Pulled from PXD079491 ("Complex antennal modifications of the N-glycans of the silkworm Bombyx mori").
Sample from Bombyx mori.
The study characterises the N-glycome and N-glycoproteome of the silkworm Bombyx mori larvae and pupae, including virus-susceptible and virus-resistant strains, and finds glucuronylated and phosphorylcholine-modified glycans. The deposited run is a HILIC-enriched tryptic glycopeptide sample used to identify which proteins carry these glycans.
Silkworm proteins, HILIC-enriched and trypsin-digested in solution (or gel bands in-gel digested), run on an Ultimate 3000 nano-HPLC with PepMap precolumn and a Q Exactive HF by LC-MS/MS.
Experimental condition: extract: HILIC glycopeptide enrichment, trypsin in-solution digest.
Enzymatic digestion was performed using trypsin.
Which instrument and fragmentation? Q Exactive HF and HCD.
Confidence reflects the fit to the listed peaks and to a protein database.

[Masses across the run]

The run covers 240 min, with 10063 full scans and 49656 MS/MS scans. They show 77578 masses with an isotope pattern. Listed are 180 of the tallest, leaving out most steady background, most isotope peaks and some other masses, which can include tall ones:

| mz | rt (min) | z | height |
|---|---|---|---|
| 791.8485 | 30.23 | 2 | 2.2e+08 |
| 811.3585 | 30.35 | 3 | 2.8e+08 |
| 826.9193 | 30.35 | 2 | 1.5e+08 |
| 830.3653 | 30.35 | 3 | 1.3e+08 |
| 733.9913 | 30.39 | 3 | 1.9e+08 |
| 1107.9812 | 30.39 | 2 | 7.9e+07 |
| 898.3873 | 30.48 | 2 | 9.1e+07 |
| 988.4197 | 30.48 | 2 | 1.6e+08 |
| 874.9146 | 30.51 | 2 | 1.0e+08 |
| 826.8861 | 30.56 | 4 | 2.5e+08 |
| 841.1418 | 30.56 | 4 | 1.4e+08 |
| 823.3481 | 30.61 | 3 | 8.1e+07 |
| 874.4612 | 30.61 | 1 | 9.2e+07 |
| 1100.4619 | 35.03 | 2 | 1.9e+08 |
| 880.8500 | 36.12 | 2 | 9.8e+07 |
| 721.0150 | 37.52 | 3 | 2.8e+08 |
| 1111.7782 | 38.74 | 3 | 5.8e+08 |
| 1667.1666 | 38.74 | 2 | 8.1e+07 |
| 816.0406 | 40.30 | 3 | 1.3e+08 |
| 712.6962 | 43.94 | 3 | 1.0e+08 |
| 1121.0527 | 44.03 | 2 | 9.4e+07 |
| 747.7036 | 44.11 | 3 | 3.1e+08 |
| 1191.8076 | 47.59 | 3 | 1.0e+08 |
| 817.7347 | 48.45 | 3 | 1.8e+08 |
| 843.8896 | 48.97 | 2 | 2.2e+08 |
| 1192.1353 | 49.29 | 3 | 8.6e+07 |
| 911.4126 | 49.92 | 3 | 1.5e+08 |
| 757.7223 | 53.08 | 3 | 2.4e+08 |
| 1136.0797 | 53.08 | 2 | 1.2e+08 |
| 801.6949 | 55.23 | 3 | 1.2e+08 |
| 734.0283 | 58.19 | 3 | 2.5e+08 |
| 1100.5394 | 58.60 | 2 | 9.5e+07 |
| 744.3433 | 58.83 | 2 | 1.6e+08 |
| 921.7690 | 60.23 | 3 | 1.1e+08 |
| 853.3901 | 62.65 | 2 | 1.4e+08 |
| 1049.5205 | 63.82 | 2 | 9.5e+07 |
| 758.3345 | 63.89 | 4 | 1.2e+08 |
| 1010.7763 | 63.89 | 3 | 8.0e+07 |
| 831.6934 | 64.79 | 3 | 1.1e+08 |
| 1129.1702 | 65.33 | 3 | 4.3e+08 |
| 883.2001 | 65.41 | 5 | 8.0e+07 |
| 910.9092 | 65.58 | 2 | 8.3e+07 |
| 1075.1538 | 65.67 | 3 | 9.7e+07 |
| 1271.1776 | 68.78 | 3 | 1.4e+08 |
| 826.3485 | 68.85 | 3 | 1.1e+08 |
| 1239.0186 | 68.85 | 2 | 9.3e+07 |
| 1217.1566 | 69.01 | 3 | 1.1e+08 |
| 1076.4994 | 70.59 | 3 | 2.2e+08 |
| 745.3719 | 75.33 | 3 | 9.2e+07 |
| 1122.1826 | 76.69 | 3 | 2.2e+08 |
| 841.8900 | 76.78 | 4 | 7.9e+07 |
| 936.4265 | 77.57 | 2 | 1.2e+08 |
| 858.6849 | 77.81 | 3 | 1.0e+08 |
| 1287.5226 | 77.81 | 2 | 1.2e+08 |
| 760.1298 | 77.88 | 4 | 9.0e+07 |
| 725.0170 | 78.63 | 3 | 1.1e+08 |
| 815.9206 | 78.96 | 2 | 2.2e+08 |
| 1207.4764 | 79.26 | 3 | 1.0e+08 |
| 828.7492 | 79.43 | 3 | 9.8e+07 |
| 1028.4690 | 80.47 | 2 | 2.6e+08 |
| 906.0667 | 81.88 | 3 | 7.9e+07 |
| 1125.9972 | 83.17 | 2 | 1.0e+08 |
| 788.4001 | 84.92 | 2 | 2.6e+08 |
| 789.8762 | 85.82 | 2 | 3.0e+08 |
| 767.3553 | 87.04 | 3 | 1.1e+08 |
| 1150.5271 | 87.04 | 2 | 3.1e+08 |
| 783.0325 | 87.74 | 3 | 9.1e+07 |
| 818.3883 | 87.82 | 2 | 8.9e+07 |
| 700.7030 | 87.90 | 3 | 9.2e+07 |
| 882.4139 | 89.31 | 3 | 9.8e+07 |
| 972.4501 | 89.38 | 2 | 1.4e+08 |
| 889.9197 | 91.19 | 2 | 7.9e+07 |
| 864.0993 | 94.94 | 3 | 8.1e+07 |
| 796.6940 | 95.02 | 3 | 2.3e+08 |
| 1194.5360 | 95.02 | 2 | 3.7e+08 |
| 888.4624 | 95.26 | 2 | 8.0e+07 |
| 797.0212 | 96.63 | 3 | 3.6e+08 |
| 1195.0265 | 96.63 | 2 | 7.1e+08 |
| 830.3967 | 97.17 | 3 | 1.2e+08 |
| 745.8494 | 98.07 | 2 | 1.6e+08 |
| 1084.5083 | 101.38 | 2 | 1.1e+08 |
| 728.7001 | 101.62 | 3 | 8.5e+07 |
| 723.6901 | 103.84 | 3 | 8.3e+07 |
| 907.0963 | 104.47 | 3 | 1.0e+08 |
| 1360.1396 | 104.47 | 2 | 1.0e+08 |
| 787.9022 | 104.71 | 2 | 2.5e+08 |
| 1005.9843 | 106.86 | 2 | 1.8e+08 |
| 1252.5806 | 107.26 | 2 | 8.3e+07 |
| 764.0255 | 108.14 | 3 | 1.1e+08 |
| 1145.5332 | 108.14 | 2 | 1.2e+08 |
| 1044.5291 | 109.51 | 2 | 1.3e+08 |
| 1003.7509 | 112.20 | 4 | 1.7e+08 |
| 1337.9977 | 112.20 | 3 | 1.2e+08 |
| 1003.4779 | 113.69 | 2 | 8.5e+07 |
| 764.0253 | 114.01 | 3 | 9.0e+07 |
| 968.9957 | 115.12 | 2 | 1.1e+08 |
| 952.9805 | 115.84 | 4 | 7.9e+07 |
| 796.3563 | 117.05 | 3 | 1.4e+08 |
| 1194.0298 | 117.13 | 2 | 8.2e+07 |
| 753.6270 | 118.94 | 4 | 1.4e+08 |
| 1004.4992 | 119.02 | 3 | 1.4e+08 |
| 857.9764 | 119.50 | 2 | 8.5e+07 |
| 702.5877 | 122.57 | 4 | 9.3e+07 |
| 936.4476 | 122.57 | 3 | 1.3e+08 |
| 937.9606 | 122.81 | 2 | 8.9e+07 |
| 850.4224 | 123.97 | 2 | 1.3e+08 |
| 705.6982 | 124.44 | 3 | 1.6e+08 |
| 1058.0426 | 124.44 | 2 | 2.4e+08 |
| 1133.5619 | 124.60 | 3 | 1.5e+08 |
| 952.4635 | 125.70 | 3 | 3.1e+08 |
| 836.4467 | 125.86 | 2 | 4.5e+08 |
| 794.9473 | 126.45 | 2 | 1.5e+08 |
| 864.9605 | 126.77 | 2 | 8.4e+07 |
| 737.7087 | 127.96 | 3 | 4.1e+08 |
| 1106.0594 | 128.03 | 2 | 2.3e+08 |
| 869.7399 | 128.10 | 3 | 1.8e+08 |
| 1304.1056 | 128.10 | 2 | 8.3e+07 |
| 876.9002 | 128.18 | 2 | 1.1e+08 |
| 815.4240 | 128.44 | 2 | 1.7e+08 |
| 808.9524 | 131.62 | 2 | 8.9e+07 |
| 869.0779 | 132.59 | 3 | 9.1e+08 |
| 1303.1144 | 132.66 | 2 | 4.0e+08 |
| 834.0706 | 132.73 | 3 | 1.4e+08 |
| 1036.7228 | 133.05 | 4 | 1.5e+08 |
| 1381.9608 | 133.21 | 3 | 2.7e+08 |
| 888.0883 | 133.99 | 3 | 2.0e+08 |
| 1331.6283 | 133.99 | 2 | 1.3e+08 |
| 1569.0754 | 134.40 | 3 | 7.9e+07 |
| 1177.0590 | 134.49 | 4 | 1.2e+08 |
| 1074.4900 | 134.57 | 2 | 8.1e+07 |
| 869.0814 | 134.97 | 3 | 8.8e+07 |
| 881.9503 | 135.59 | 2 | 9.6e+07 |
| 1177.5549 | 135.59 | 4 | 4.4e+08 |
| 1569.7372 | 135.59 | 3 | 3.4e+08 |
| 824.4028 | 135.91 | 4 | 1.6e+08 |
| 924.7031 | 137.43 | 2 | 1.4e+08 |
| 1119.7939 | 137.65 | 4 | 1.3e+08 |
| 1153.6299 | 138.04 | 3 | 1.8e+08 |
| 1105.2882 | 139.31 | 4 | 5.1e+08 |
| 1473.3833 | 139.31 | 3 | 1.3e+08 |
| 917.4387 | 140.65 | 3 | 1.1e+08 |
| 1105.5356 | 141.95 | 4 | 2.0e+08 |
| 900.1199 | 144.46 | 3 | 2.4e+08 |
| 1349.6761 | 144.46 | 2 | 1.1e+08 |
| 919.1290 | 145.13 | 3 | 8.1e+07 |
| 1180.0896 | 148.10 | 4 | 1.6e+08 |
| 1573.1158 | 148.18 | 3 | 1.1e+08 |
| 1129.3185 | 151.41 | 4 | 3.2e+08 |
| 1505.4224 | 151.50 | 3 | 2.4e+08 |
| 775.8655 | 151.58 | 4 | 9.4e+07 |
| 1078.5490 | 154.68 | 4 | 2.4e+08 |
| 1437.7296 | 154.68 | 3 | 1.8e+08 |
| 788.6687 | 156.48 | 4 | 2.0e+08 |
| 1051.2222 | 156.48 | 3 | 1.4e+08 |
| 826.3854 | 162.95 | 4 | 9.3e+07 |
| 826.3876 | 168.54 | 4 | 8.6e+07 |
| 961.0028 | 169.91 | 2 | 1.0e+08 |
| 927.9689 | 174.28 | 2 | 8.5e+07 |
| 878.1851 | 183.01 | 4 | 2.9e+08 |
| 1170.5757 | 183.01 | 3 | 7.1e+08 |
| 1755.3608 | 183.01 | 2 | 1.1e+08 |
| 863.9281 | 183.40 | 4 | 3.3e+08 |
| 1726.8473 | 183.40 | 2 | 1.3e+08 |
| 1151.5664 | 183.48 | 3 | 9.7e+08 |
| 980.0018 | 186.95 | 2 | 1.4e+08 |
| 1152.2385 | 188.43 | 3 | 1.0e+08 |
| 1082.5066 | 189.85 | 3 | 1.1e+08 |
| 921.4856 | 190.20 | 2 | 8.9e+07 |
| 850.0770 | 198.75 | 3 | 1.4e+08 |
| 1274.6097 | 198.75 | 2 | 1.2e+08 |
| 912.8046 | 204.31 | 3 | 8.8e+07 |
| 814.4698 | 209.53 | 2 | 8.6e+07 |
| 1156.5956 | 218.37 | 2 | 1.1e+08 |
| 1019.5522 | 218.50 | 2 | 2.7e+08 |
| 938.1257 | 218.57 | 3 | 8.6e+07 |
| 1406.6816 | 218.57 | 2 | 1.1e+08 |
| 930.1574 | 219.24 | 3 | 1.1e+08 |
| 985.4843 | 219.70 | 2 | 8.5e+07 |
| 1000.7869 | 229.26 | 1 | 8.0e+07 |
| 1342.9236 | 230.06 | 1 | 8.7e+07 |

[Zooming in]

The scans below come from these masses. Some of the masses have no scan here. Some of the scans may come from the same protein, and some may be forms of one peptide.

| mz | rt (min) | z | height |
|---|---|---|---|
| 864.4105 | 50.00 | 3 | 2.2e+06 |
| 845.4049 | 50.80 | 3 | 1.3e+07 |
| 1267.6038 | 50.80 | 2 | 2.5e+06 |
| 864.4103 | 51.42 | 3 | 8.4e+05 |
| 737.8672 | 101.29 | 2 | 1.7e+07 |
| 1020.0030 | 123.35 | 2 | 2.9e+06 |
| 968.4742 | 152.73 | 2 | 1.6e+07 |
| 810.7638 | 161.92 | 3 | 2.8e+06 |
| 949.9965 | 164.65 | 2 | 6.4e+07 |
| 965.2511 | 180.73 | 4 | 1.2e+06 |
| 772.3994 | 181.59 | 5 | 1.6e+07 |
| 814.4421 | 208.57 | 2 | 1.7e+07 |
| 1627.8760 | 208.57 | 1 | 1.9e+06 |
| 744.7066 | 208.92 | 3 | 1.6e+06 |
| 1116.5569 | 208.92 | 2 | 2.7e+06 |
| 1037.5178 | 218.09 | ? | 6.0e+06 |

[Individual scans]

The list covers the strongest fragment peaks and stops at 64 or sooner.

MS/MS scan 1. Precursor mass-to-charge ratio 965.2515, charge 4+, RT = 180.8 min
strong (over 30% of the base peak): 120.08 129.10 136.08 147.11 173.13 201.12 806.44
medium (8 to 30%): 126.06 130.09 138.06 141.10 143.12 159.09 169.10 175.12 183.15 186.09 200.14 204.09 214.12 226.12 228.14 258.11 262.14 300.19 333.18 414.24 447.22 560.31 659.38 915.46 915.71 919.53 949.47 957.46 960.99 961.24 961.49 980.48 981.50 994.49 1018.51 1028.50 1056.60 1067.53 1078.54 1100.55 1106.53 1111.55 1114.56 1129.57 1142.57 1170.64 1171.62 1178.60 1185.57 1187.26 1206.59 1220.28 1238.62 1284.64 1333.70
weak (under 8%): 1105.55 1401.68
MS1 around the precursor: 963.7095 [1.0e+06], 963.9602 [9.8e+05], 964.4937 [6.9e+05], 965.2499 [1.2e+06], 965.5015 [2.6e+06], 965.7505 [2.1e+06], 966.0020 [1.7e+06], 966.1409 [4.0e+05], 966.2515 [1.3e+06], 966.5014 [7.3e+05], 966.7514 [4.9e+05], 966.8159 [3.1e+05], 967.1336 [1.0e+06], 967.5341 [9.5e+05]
Peaks accounted for: 120.08 immonium F; 129.10 y_1-H2O; 130.09 y_1-NH3; 136.08 immonium Y; 147.11 y_1; 173.13 a_2; 186.09 NA internal; 200.14 NL-CO internal; 201.12 b_2; 214.12 VN internal; 228.14 NL internal; 258.11 QE internal; 262.14 y_2; 300.19 b_3; 333.18 y_3; 414.24 b_4; 447.22 y_4; 560.31 y_5; 659.38 y_6; 806.44 y_7; 919.53 y_8; 949.47 b_17(2+); 960.99 precursor-NH3(4+); 961.24 precursor-NH3(4+) iso1; 961.49 precursor-NH3(4+) iso2; 980.48 b_26(3+); 1028.50 b_19(2+); 1105.55 y_19-NH3(2+); 1111.55 b_10-H2O; 1129.57 b_10; 1142.57 y_20(2+); 1170.64 y_10; 1206.59 b_22(2+); 1333.70 y_11; 1401.68 b_25(2+)
Potential peptides:
- TVVNLTNHSYFNLAGHETGVQEIYNHIFVINADK | high
From: Aldose 1-epimerase (101741280, A0A8R2AIQ5)

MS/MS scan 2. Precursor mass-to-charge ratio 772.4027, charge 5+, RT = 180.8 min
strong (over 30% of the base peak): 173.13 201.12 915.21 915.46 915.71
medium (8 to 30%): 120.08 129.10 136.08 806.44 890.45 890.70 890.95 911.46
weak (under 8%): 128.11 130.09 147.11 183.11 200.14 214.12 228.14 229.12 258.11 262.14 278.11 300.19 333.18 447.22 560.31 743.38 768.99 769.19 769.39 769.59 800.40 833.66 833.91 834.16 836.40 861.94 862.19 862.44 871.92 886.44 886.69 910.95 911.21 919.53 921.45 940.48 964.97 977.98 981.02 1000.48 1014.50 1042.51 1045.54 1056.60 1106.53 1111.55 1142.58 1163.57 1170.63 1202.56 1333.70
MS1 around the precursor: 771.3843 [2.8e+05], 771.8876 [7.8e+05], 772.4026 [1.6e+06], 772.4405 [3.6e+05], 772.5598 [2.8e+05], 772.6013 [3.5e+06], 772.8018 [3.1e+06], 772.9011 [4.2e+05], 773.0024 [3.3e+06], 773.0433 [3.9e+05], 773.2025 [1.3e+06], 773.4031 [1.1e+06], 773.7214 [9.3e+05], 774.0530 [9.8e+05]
The same neutral mass as scan 1, at another charge and at about the same time. The peaks in common include that scan's y_3, y_4, y_5, y_7, y_8, y_10, y_11 and y_20(2+).
Peaks accounted for: 120.08 immonium F; 129.10 y_1-H2O; 130.09 y_1-NH3; 136.08 immonium Y; 147.11 y_1; 173.13 a_2; 183.11 b_2-H2O; 201.12 b_2; 262.14 y_2; 300.19 b_3; 333.18 y_3; 447.22 y_4; 560.31 y_5; 743.38 b_13-H2O(2+); 768.99 precursor-NH3(5+); 769.19 precursor-NH3(5+) iso1; 769.39 precursor-NH3(5+) iso2; 769.59 precursor-NH3(5+) iso3; 806.44 y_7; 919.53 y_8; 981.02 y_17(2+); 1045.54 y_18(2+); 1056.60 y_9; 1142.58 y_20(2+); 1170.63 y_10; 1333.70 y_11
Potential peptides:
- TVVNLTNHSYFNLAGHETGVQEIYNHIFVINADK | fairly high
From: Aldose 1-epimerase (101741280, A0A8R2AIQ5)

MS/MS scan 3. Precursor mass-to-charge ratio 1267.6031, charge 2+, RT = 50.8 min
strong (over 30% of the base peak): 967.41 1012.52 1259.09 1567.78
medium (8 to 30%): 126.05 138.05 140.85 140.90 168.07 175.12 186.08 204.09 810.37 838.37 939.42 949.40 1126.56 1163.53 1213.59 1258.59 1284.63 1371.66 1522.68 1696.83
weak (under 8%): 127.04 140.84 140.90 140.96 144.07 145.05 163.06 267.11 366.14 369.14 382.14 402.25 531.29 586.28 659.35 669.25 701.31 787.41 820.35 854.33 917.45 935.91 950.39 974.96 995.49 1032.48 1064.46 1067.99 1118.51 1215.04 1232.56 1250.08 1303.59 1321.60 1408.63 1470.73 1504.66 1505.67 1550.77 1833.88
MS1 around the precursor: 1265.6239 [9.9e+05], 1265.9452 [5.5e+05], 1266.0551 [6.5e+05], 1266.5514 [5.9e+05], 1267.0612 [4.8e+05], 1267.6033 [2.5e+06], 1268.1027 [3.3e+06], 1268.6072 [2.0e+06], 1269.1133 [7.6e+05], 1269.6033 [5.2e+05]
Peaks accounted for: 175.12 y_1; 267.11 HE internal; 382.14 DHE internal; 402.25 y_3; 531.29 y_4; 586.28 b_6; 659.35 y_5; 701.31 b_7; 787.41 y_6; 810.37 b_16(2+); 820.35 b_8-H2O; 838.37 b_8; 917.45 y_16(2+); 939.42 a_9; 949.40 b_9-H2O; 950.39 b_9-NH3; 967.41 b_9; 974.96 y_17(2+); 995.49 y_8-NH3; 1012.52 y_8; 1032.48 y_18(2+); 1064.46 b_10; 1067.99 y_19(2+); 1118.51 y_20(2+); 1126.56 y_9; 1163.53 b_11; 1213.59 y_10; 1232.56 b_12-H2O; 1258.59 precursor-H2O(2+); 1259.09 precursor-NH3(2+); 1284.63 y_11; 1303.59 b_13-H2O; 1321.60 b_13; 1371.66 y_12; 1408.63 b_14; 1470.73 y_13; 1504.66 b_15-H2O; 1505.67 b_15-H2O iso1; 1522.68 b_15; 1550.77 y_14-NH3; 1567.78 y_14; 1696.83 y_15; 1833.88 y_16
Potential peptides:
- LGQTADDHEPVSASNPQQQEQVR | high
From: NSFL1 cofactor p47 (A0A8R2M8Q0)

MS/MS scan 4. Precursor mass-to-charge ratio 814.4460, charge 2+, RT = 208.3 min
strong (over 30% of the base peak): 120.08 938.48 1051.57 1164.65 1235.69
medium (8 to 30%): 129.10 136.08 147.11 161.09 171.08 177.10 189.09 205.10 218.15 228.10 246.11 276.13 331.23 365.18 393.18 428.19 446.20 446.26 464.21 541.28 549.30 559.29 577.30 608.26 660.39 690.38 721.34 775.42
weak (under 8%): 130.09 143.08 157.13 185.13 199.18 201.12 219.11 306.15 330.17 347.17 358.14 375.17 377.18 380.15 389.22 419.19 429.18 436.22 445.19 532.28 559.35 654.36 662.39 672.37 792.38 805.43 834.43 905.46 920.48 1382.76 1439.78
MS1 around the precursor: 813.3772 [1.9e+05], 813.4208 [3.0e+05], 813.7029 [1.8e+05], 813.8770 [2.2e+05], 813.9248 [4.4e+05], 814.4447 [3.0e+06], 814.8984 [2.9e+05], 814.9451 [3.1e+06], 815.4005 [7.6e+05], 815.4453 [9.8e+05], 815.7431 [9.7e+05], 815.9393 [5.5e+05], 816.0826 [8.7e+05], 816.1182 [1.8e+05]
Peaks accounted for: 120.08 immonium F; 129.10 y_1-H2O; 130.09 y_1-NH3; 136.08 immonium Y; 147.11 y_1; 157.13 AL-CO internal; 161.09 a_2; 171.08 b_2-H2O; 177.10 GF-CO internal; 185.13 AL internal; 189.09 b_2; 201.12 y_2-NH3; 205.10 GF internal; 218.15 y_2; 219.11 FA internal; 228.10 b_3-H2O; 246.11 b_3; 276.13 GFA internal; 306.15 TGF internal; 330.17 DTL internal; 331.23 y_3; 365.18 a_4; 375.17 b_4-H2O; 377.18 TGFA internal; 380.15 YDT internal; 389.22 GFAL internal; 393.18 b_4; 436.22 a_5; 445.19 DTLD internal; 446.20 b_5-H2O; 446.26 y_4; 464.21 b_5; 549.30 a_6; 559.29 b_6-H2O; 559.35 y_5; 577.30 b_6; 660.39 y_6; 662.39 a_7; 672.37 b_7-H2O; 690.38 b_7; 775.42 y_7; 805.43 precursor-H2O(2+); 920.48 y_8-H2O; 938.48 y_8; 1051.57 y_9; 1164.65 y_10; 1235.69 y_11; 1382.76 y_12; 1439.78 y_13
Potential peptides:
- STGFALIYDTLDLAK | high
From: 40S ribosomal protein S24 (RpS24, Q6PUF7)

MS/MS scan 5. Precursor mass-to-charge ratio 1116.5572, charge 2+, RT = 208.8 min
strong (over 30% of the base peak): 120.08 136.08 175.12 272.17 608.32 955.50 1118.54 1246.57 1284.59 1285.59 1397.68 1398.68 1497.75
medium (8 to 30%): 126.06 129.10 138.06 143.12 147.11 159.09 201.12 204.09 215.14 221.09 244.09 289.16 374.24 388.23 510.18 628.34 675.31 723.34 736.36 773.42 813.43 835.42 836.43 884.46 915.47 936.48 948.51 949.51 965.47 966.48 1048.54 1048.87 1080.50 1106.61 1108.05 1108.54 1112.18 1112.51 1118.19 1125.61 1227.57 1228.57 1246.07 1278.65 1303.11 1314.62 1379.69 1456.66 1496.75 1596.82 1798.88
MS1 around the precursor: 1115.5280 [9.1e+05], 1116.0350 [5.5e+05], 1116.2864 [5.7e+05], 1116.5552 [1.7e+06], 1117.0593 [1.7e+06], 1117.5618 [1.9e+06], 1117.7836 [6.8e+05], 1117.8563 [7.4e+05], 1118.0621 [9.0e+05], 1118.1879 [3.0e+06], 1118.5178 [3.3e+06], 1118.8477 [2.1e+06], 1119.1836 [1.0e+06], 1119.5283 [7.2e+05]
Peaks accounted for: 120.08 immonium F; 136.08 immonium Y; 175.12 y_1; 221.09 b_2; 289.16 y_2; 388.23 y_3; 608.32 y_5; 723.34 y_6; 736.36 b_7; 835.42 b_8; 836.43 y_7; 948.51 b_9; 949.51 b_9 iso1; 965.47 y_8; 966.48 y_8 iso1; 1080.50 y_9; 1227.57 y_10; 1284.59 y_11; 1285.59 y_11 iso1; 1397.68 y_12; 1496.75 y_13
Potential peptides:
- YGITSDVVLGFDELDGYVNR | high
From: Aldose 1-epimerase (101741280, A0A8R2AIQ5)

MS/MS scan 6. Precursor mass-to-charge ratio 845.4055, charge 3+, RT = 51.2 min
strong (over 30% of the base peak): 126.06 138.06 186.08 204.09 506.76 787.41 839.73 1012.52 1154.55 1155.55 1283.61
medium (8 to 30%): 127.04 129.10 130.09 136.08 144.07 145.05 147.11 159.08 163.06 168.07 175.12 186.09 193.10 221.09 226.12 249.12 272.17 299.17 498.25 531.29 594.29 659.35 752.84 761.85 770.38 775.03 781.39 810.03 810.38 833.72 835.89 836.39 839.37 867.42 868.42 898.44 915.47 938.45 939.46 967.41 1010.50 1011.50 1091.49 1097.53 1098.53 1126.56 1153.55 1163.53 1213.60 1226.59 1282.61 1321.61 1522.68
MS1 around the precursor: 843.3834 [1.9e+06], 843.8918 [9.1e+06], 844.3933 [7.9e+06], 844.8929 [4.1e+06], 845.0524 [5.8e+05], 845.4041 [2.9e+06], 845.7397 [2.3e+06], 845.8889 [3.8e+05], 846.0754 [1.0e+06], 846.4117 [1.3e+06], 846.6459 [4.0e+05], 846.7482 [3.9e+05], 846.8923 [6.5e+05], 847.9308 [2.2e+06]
Same neutral mass as scan 3, in a different charge state and at about the same time. The peaks in common include that scan's b_16(2+), y_1, y_4, y_5, y_6, y_8, y_9 and y_10.
Peaks accounted for: 175.12 y_1; 299.17 b_3; 498.25 y_8-NH3(2+); 506.76 y_8(2+); 531.29 y_4; 659.35 y_5; 752.84 b_15-H2O(2+); 761.85 b_15(2+); 770.38 y_6-NH3; 787.41 y_6; 810.38 b_16(2+); 839.73 precursor-NH3(3+); 898.44 y_7-NH3; 915.47 y_7; 967.41 b_9; 1012.52 y_8; 1126.56 y_9; 1163.53 b_11; 1213.60 y_10; 1321.61 b_13; 1522.68 b_15
Potential peptides:
- LGQTADDHEPVSASNPQQQEQVR | high
From: NSFL1 cofactor p47 (A0A8R2M8Q0)
Likely co-fragmented peptide: GYGQGAGSAASSVSSASSR, charge 2, m/z 843.89; its peaks: 221.09 b_2; 594.29 y_6; 867.42 y_9; 938.45 y_10; 1153.55 y_13

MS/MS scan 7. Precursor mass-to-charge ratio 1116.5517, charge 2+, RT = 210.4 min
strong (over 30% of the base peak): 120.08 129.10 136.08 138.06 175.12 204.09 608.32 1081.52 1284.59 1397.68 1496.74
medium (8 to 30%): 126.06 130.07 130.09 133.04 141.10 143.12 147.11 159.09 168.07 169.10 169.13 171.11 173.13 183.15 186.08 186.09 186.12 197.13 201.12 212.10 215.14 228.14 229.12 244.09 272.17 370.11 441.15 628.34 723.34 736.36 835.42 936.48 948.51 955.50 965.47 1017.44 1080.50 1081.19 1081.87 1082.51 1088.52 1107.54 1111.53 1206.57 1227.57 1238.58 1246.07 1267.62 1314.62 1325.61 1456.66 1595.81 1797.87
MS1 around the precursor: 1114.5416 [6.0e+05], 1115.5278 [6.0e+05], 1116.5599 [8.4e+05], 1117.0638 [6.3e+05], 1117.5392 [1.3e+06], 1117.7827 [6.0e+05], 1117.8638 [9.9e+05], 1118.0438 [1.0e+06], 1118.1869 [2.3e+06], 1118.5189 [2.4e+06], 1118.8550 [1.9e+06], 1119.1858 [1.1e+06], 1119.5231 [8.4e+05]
The same precursor as scan 5, but 2 min later. Recurring here: scan 5's y_5, y_6, y_8, y_9, y_10, y_11, y_12 and y_13.
Peaks accounted for: 120.08 immonium F; 136.08 immonium Y; 143.12 GI-CO internal; 171.11 GI internal; 175.12 y_1; 197.13 IT-H2O internal; 201.12 LD-CO internal; 215.14 IT internal; 229.12 LD internal; 608.32 y_5; 723.34 y_6; 736.36 b_7; 835.42 b_8; 948.51 b_9; 965.47 y_8; 1080.50 y_9; 1107.54 precursor-H2O(2+); 1227.57 y_10; 1267.62 b_12; 1284.59 y_11; 1397.68 y_12; 1496.74 y_13; 1595.81 y_14; 1797.87 y_16
Potential peptides:
- YGITSDVVLGFDELDGYVNR | high
From: Aldose 1-epimerase (101741280, A0A8R2AIQ5)

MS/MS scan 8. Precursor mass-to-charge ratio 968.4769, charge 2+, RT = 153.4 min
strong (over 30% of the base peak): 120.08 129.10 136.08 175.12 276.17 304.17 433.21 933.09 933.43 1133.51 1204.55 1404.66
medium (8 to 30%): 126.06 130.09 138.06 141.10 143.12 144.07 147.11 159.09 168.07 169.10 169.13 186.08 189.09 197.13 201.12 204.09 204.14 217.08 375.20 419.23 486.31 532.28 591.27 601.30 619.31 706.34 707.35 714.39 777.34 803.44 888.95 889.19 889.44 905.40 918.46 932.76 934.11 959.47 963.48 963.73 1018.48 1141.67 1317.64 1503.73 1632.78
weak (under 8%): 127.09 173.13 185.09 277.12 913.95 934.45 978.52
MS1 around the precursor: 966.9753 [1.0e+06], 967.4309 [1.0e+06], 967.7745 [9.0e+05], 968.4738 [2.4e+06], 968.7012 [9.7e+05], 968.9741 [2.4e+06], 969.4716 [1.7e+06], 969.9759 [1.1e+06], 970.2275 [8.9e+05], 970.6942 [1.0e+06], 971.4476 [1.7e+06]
Peaks accounted for: 173.13 a_2; 175.12 y_1; 201.12 b_2; 304.17 y_2; 433.21 y_3; 532.28 y_4; 959.47 precursor-H2O(2+); 1404.66 b_13; 1503.73 b_14; 1632.78 b_15
Potential peptides:
- TVSENDKSDSLIDVEER | very low
From: Calponin-homology (CH) domain-containing protein (A0A8R2M113), if the peptide is right

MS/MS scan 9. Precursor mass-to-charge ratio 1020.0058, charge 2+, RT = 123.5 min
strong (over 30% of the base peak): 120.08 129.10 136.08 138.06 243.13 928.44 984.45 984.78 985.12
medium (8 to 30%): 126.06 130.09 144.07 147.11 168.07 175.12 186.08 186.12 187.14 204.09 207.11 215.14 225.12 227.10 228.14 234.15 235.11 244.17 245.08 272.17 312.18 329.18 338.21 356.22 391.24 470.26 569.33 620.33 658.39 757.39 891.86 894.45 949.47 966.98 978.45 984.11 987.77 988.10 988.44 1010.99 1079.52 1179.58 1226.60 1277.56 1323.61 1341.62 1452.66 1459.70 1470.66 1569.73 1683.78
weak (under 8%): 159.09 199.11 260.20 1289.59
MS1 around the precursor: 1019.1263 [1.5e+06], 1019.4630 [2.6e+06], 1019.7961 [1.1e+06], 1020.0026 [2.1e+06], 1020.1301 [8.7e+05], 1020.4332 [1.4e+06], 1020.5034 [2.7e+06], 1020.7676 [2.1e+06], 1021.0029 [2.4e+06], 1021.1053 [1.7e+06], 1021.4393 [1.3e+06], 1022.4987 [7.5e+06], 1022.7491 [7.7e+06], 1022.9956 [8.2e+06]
Peaks accounted for: 120.08 immonium F; 129.10 y_1-H2O; 130.09 y_1-NH3; 147.11 y_1; 215.14 a_2; 225.12 b_2-H2O; 234.15 y_2; 243.13 b_2; 329.18 TLN internal; 338.21 b_3-H2O; 356.22 b_3; 470.26 b_4; 569.33 b_5; 620.33 y_6; 757.39 y_7; 894.45 y_8; 949.47 y_17(2+); 1010.99 precursor-H2O(2+); 1079.52 y_10; 1226.60 y_11; 1323.61 y_12-H2O; 1341.62 y_12; 1452.66 y_13-H2O; 1470.66 y_13; 1569.73 y_14; 1683.78 y_15
Potential peptides:
- [+42.0106]-VTLNVEDFGQHHGETVSK | high
From: Aldose 1-epimerase (101741280, A0A8R2AIQ5)

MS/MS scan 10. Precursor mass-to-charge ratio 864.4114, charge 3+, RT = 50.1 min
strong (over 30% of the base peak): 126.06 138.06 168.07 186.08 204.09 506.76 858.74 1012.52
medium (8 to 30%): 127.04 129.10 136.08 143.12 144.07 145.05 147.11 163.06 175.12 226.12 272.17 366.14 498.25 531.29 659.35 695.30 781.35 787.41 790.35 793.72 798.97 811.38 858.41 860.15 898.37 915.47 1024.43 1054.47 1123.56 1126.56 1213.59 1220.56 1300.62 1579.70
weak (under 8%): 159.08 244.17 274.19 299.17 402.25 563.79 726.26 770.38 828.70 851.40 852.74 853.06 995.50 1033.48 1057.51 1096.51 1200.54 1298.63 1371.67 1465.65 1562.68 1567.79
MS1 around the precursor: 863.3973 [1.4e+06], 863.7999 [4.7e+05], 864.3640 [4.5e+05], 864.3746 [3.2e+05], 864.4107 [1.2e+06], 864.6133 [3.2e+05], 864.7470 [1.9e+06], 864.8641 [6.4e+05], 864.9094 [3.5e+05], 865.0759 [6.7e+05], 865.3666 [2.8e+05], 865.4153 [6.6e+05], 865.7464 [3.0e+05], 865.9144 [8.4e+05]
Peaks accounted for: 143.12 a_2; 159.08 SA internal; 175.12 y_1; 226.12 PQ internal; 274.19 y_2; 299.17 b_3; 402.25 y_3; 498.25 y_8-NH3(2+); 506.76 y_8(2+); 531.29 y_4; 563.79 y_9(2+); 659.35 y_5; 770.38 y_6-NH3; 781.35 b_15-H2O(2+); 787.41 y_6; 790.35 b_15(2+); 858.41 precursor-H2O(3+); 858.74 precursor-NH3(3+); 915.47 y_7; 995.50 y_8-NH3; 1012.52 y_8; 1024.43 b_9; 1096.51 y_19(2+); 1126.56 y_9; 1200.54 b_22-NH3(2+); 1213.59 y_10; 1220.56 b_11; 1371.67 y_12; 1465.65 b_14; 1562.68 b_15-NH3; 1567.79 y_14; 1579.70 b_15
Potential peptides:
- LGQTADDH[+57.0215]EPVSASNPQQQEQVR | low
- LGQTADD[+57.0215]HEPVSASNPQQQEQVR | very low
- LGQTAD[+57.0215]DHEPVSASNPQQQEQVR | very low
- LGQTADDHE[+57.0215]PVSASNPQQQEQVR | very low
These differ only in where the modification sits.
From: NSFL1 cofactor p47 (A0A8R2M8Q0), if the peptide is right

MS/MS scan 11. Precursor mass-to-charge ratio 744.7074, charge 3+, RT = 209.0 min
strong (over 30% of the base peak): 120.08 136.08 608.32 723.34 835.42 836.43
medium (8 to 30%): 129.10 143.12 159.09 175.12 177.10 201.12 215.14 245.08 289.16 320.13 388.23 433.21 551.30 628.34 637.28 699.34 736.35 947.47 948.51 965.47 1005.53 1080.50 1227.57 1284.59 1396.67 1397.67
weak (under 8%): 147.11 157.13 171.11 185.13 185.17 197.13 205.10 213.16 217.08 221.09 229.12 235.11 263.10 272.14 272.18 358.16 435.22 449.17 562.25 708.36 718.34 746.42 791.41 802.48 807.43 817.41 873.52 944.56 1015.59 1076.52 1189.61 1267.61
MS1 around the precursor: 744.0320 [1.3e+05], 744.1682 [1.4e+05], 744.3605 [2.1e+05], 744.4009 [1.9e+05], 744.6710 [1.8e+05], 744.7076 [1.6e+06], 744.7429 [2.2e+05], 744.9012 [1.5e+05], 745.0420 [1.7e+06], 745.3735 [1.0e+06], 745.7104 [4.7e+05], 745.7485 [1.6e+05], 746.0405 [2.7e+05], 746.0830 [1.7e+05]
Same neutral mass as scan 5, at another charge and at about the same time. Shared peaks include that scan's y_5, y_6, y_7, y_8, y_9, y_10, y_11 and y_12.
Peaks accounted for: 120.08 immonium F; 136.08 immonium Y; 143.12 GI-CO internal; 171.11 GI internal; 175.12 y_1; 177.10 GF-CO internal; 185.17 VL-CO internal; 197.13 IT-H2O internal; 201.12 LD-CO internal; 205.10 GF internal; 213.16 VL internal; 215.14 IT internal; 217.08 DE-CO internal; 221.09 b_2; 229.12 LD internal; 235.11 FD-CO internal; 245.08 DE internal; 263.10 FD internal; 272.14 y_2-NH3; 289.16 y_2; 320.13 GFD internal; 358.16 DEL internal; 388.23 y_3; 433.21 LGFD internal; 435.22 b_4; 449.17 GFDE internal; 551.30 y_4; 608.32 y_5; 637.28 b_6; 699.34 y_12(2+); 708.36 a_7; 718.34 b_7-H2O; 723.34 y_6; 736.35 b_7; 807.43 a_8; 817.41 b_8-H2O; 835.42 b_8; 836.43 y_7; 948.51 b_9; 965.47 y_8; 1005.53 b_10; 1080.50 y_9; 1227.57 y_10; 1267.61 b_12; 1284.59 y_11; 1396.67 b_13; 1397.67 y_12
Potential peptides:
- YGITSDVVLGFDELDGYVNR | high
From: Aldose 1-epimerase (101741280, A0A8R2AIQ5)

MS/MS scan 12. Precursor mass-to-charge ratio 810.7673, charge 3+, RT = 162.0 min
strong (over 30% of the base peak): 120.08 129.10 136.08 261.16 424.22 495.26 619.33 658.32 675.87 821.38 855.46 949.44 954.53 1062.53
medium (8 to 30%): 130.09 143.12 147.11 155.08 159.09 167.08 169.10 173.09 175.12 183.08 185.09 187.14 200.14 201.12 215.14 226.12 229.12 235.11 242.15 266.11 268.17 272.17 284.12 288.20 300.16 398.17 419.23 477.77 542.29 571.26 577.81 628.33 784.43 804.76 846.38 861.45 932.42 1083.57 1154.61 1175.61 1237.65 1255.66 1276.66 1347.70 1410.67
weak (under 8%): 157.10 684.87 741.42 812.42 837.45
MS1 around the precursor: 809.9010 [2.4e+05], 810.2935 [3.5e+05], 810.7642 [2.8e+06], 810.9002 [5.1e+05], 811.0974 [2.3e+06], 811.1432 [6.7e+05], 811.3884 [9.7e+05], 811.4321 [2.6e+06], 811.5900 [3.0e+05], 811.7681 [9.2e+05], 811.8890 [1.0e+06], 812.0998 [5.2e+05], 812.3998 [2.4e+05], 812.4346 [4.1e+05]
Peaks accounted for: 129.10 y_1-H2O; 130.09 y_1-NH3; 136.08 immonium Y; 147.11 y_1; 155.08 TA-H2O internal; 173.09 TA internal; 187.14 TL-CO internal; 200.14 AK internal; 201.12 a_2; 215.14 TL internal; 229.12 b_2; 235.11 YA internal; 242.15 IQ internal; 261.16 y_2; 300.16 b_3; 398.17 YYA internal; 419.23 b_9-H2O(2+); 424.22 y_3; 477.77 b_10(2+); 495.26 y_4; 542.29 b_11(2+); 577.81 b_12(2+); 619.33 b_13-H2O(2+); 628.33 b_13(2+); 658.32 y_5; 675.87 b_14-H2O(2+); 684.87 b_14(2+); 741.42 b_15(2+); 784.43 b_8; 804.76 precursor-H2O(3+); 821.38 y_6; 837.45 b_9-H2O; 855.46 b_9; 932.42 y_7-NH3; 949.44 y_7; 954.53 b_10; 1062.53 y_8; 1083.57 b_11; 1154.61 b_12; 1175.61 y_9; 1237.65 b_13-H2O; 1255.66 b_13; 1276.66 y_10; 1347.70 y_11
Potential peptides:
- LDAKPTASAVEATLIQYYAYNK | high
From: Uncharacterized protein (101742613, A0A8R2AQY0)

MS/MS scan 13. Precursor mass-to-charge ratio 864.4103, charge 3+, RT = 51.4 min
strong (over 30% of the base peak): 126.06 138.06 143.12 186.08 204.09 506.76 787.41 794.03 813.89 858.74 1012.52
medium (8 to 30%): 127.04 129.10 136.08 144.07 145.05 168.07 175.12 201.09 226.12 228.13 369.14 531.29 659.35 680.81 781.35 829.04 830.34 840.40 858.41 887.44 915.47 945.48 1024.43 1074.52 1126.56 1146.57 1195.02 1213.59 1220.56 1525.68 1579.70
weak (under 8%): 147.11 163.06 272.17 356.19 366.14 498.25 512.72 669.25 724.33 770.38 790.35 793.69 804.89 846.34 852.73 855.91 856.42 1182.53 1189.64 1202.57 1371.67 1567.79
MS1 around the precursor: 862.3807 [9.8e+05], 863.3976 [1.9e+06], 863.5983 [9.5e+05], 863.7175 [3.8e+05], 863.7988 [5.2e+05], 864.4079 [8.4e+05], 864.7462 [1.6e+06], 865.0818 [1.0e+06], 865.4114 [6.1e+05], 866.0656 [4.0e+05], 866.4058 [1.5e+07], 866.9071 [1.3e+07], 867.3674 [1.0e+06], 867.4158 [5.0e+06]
Relative to scan 6, this peptide measures about 57.01 Da heavier. Shared peaks include scan 6's y_4, y_5, y_6, y_7, y_8, y_8(2+), y_9 and y_10. Shifted by that mass, divided by the ion's charge: that scan's b_3 to 356.19, b_9 to 1024.43, b_11 to 1220.56, b_15 to 1579.70, b_15(2+) to 790.35.
Peaks accounted for: 143.12 a_1; 175.12 y_1; 226.12 PQ internal; 228.13 b_2; 356.19 b_3; 498.25 y_8-NH3(2+); 506.76 y_8(2+); 512.72 b_9(2+); 531.29 y_4; 659.35 y_5; 680.81 b_13-H2O(2+); 724.33 b_14-H2O(2+); 770.38 y_6-NH3; 781.35 b_15-H2O(2+); 787.41 y_6; 790.35 b_15(2+); 840.40 y_15-NH3(2+); 858.41 precursor-H2O(3+); 858.74 precursor-NH3(3+); 915.47 y_7; 1012.52 y_8; 1024.43 b_9; 1126.56 y_9; 1213.59 y_10; 1220.56 b_11; 1371.67 y_12; 1567.79 y_14; 1579.70 b_15
Potential peptides:
- [+57.0215]-LGQTADDHEPVSASNPQQQEQVR | medium
From: NSFL1 cofactor p47 (A0A8R2M8Q0), if the peptide is right

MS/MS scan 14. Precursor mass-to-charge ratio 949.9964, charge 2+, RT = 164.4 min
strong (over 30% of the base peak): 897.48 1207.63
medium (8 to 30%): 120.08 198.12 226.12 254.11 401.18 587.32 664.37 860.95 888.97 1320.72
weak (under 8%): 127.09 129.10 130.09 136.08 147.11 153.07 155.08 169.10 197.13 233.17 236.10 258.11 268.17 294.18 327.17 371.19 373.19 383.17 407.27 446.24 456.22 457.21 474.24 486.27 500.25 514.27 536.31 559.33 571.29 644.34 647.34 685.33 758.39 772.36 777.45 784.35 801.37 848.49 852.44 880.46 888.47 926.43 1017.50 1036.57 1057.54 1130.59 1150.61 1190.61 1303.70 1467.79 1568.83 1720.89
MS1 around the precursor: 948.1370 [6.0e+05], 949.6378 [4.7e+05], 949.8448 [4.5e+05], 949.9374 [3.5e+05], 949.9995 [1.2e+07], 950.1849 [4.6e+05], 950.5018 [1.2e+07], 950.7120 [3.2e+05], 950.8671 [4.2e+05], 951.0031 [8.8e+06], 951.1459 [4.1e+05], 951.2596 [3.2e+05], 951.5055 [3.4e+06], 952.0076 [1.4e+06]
Peaks accounted for: -
Potential peptides: unassigned

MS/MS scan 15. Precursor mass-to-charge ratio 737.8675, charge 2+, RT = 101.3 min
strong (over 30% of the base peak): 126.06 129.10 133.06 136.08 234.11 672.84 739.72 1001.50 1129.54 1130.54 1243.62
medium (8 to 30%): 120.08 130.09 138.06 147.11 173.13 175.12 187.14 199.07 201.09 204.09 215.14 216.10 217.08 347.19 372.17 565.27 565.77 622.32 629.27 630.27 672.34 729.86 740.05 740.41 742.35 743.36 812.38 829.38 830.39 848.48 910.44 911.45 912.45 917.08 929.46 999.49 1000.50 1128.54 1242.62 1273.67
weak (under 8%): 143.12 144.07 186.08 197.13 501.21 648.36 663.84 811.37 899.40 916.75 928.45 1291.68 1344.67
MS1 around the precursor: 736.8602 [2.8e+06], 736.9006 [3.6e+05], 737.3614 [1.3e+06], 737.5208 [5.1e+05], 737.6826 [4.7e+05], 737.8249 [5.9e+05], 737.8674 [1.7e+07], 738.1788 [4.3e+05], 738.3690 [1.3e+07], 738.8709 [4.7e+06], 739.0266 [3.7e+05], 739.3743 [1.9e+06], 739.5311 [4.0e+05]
Peaks accounted for: -
Potential peptides: unknown

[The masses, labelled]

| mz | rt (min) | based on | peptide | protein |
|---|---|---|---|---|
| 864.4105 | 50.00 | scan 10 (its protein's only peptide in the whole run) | LGQTADDH[+57.0215]EPVSASNPQQQEQVR (only a guess) | NSFL1 cofactor p47 (A0A8R2M8Q0), if the peptide is right (rests on one peptide) |
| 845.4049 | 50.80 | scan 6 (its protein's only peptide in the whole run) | LGQTADDHEPVSASNPQQQEQVR | NSFL1 cofactor p47 (A0A8R2M8Q0) (rests on one peptide) |
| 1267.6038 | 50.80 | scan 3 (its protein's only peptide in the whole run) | LGQTADDHEPVSASNPQQQEQVR | NSFL1 cofactor p47 (A0A8R2M8Q0) (rests on one peptide) |
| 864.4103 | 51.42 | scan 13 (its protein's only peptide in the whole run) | [+57.0215]-LGQTADDHEPVSASNPQQQEQVR (uncertain) | NSFL1 cofactor p47 (A0A8R2M8Q0), if the peptide is right (rests on one peptide) |
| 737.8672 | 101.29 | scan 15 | unlabelled | - |
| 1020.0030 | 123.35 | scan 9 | [+42.0106]-VTLNVEDFGQHHGETVSK | Aldose 1-epimerase (A0A8R2AIQ5) |
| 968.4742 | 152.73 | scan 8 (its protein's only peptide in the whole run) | TVSENDKSDSLIDVEER (only a guess) | Calponin-homology (CH) domain-containing protein (A0A8R2M113), if the peptide is right (rests on one peptide) |
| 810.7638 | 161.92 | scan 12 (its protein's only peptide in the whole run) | LDAKPTASAVEATLIQYYAYNK | Uncharacterized protein (A0A8R2AQY0) (rests on one peptide) |
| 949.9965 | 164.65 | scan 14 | unlabelled | - |
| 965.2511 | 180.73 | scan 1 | TVVNLTNHSYFNLAGHETGVQEIYNHIFVINADK | Aldose 1-epimerase (A0A8R2AIQ5) |
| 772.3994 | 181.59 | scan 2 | TVVNLTNHSYFNLAGHETGVQEIYNHIFVINADK | Aldose 1-epimerase (A0A8R2AIQ5) |
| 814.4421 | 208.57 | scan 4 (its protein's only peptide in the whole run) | STGFALIYDTLDLAK | RpS24 (rests on one peptide) |
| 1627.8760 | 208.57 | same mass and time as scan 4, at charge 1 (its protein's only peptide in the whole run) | STGFALIYDTLDLAK | RpS24 (rests on one peptide) |
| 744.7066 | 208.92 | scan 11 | YGITSDVVLGFDELDGYVNR | Aldose 1-epimerase (A0A8R2AIQ5) |
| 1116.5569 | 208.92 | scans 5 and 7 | YGITSDVVLGFDELDGYVNR | Aldose 1-epimerase (A0A8R2AIQ5) |
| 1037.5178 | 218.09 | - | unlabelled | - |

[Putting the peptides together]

- Scans 1, 2, 5, 7, 9 and 11: 3 peptides of Aldose 1-epimerase (101741280, A0A8R2AIQ5). These scans cover residues 2-19, 48-67 and 170-203 of its 363 residues.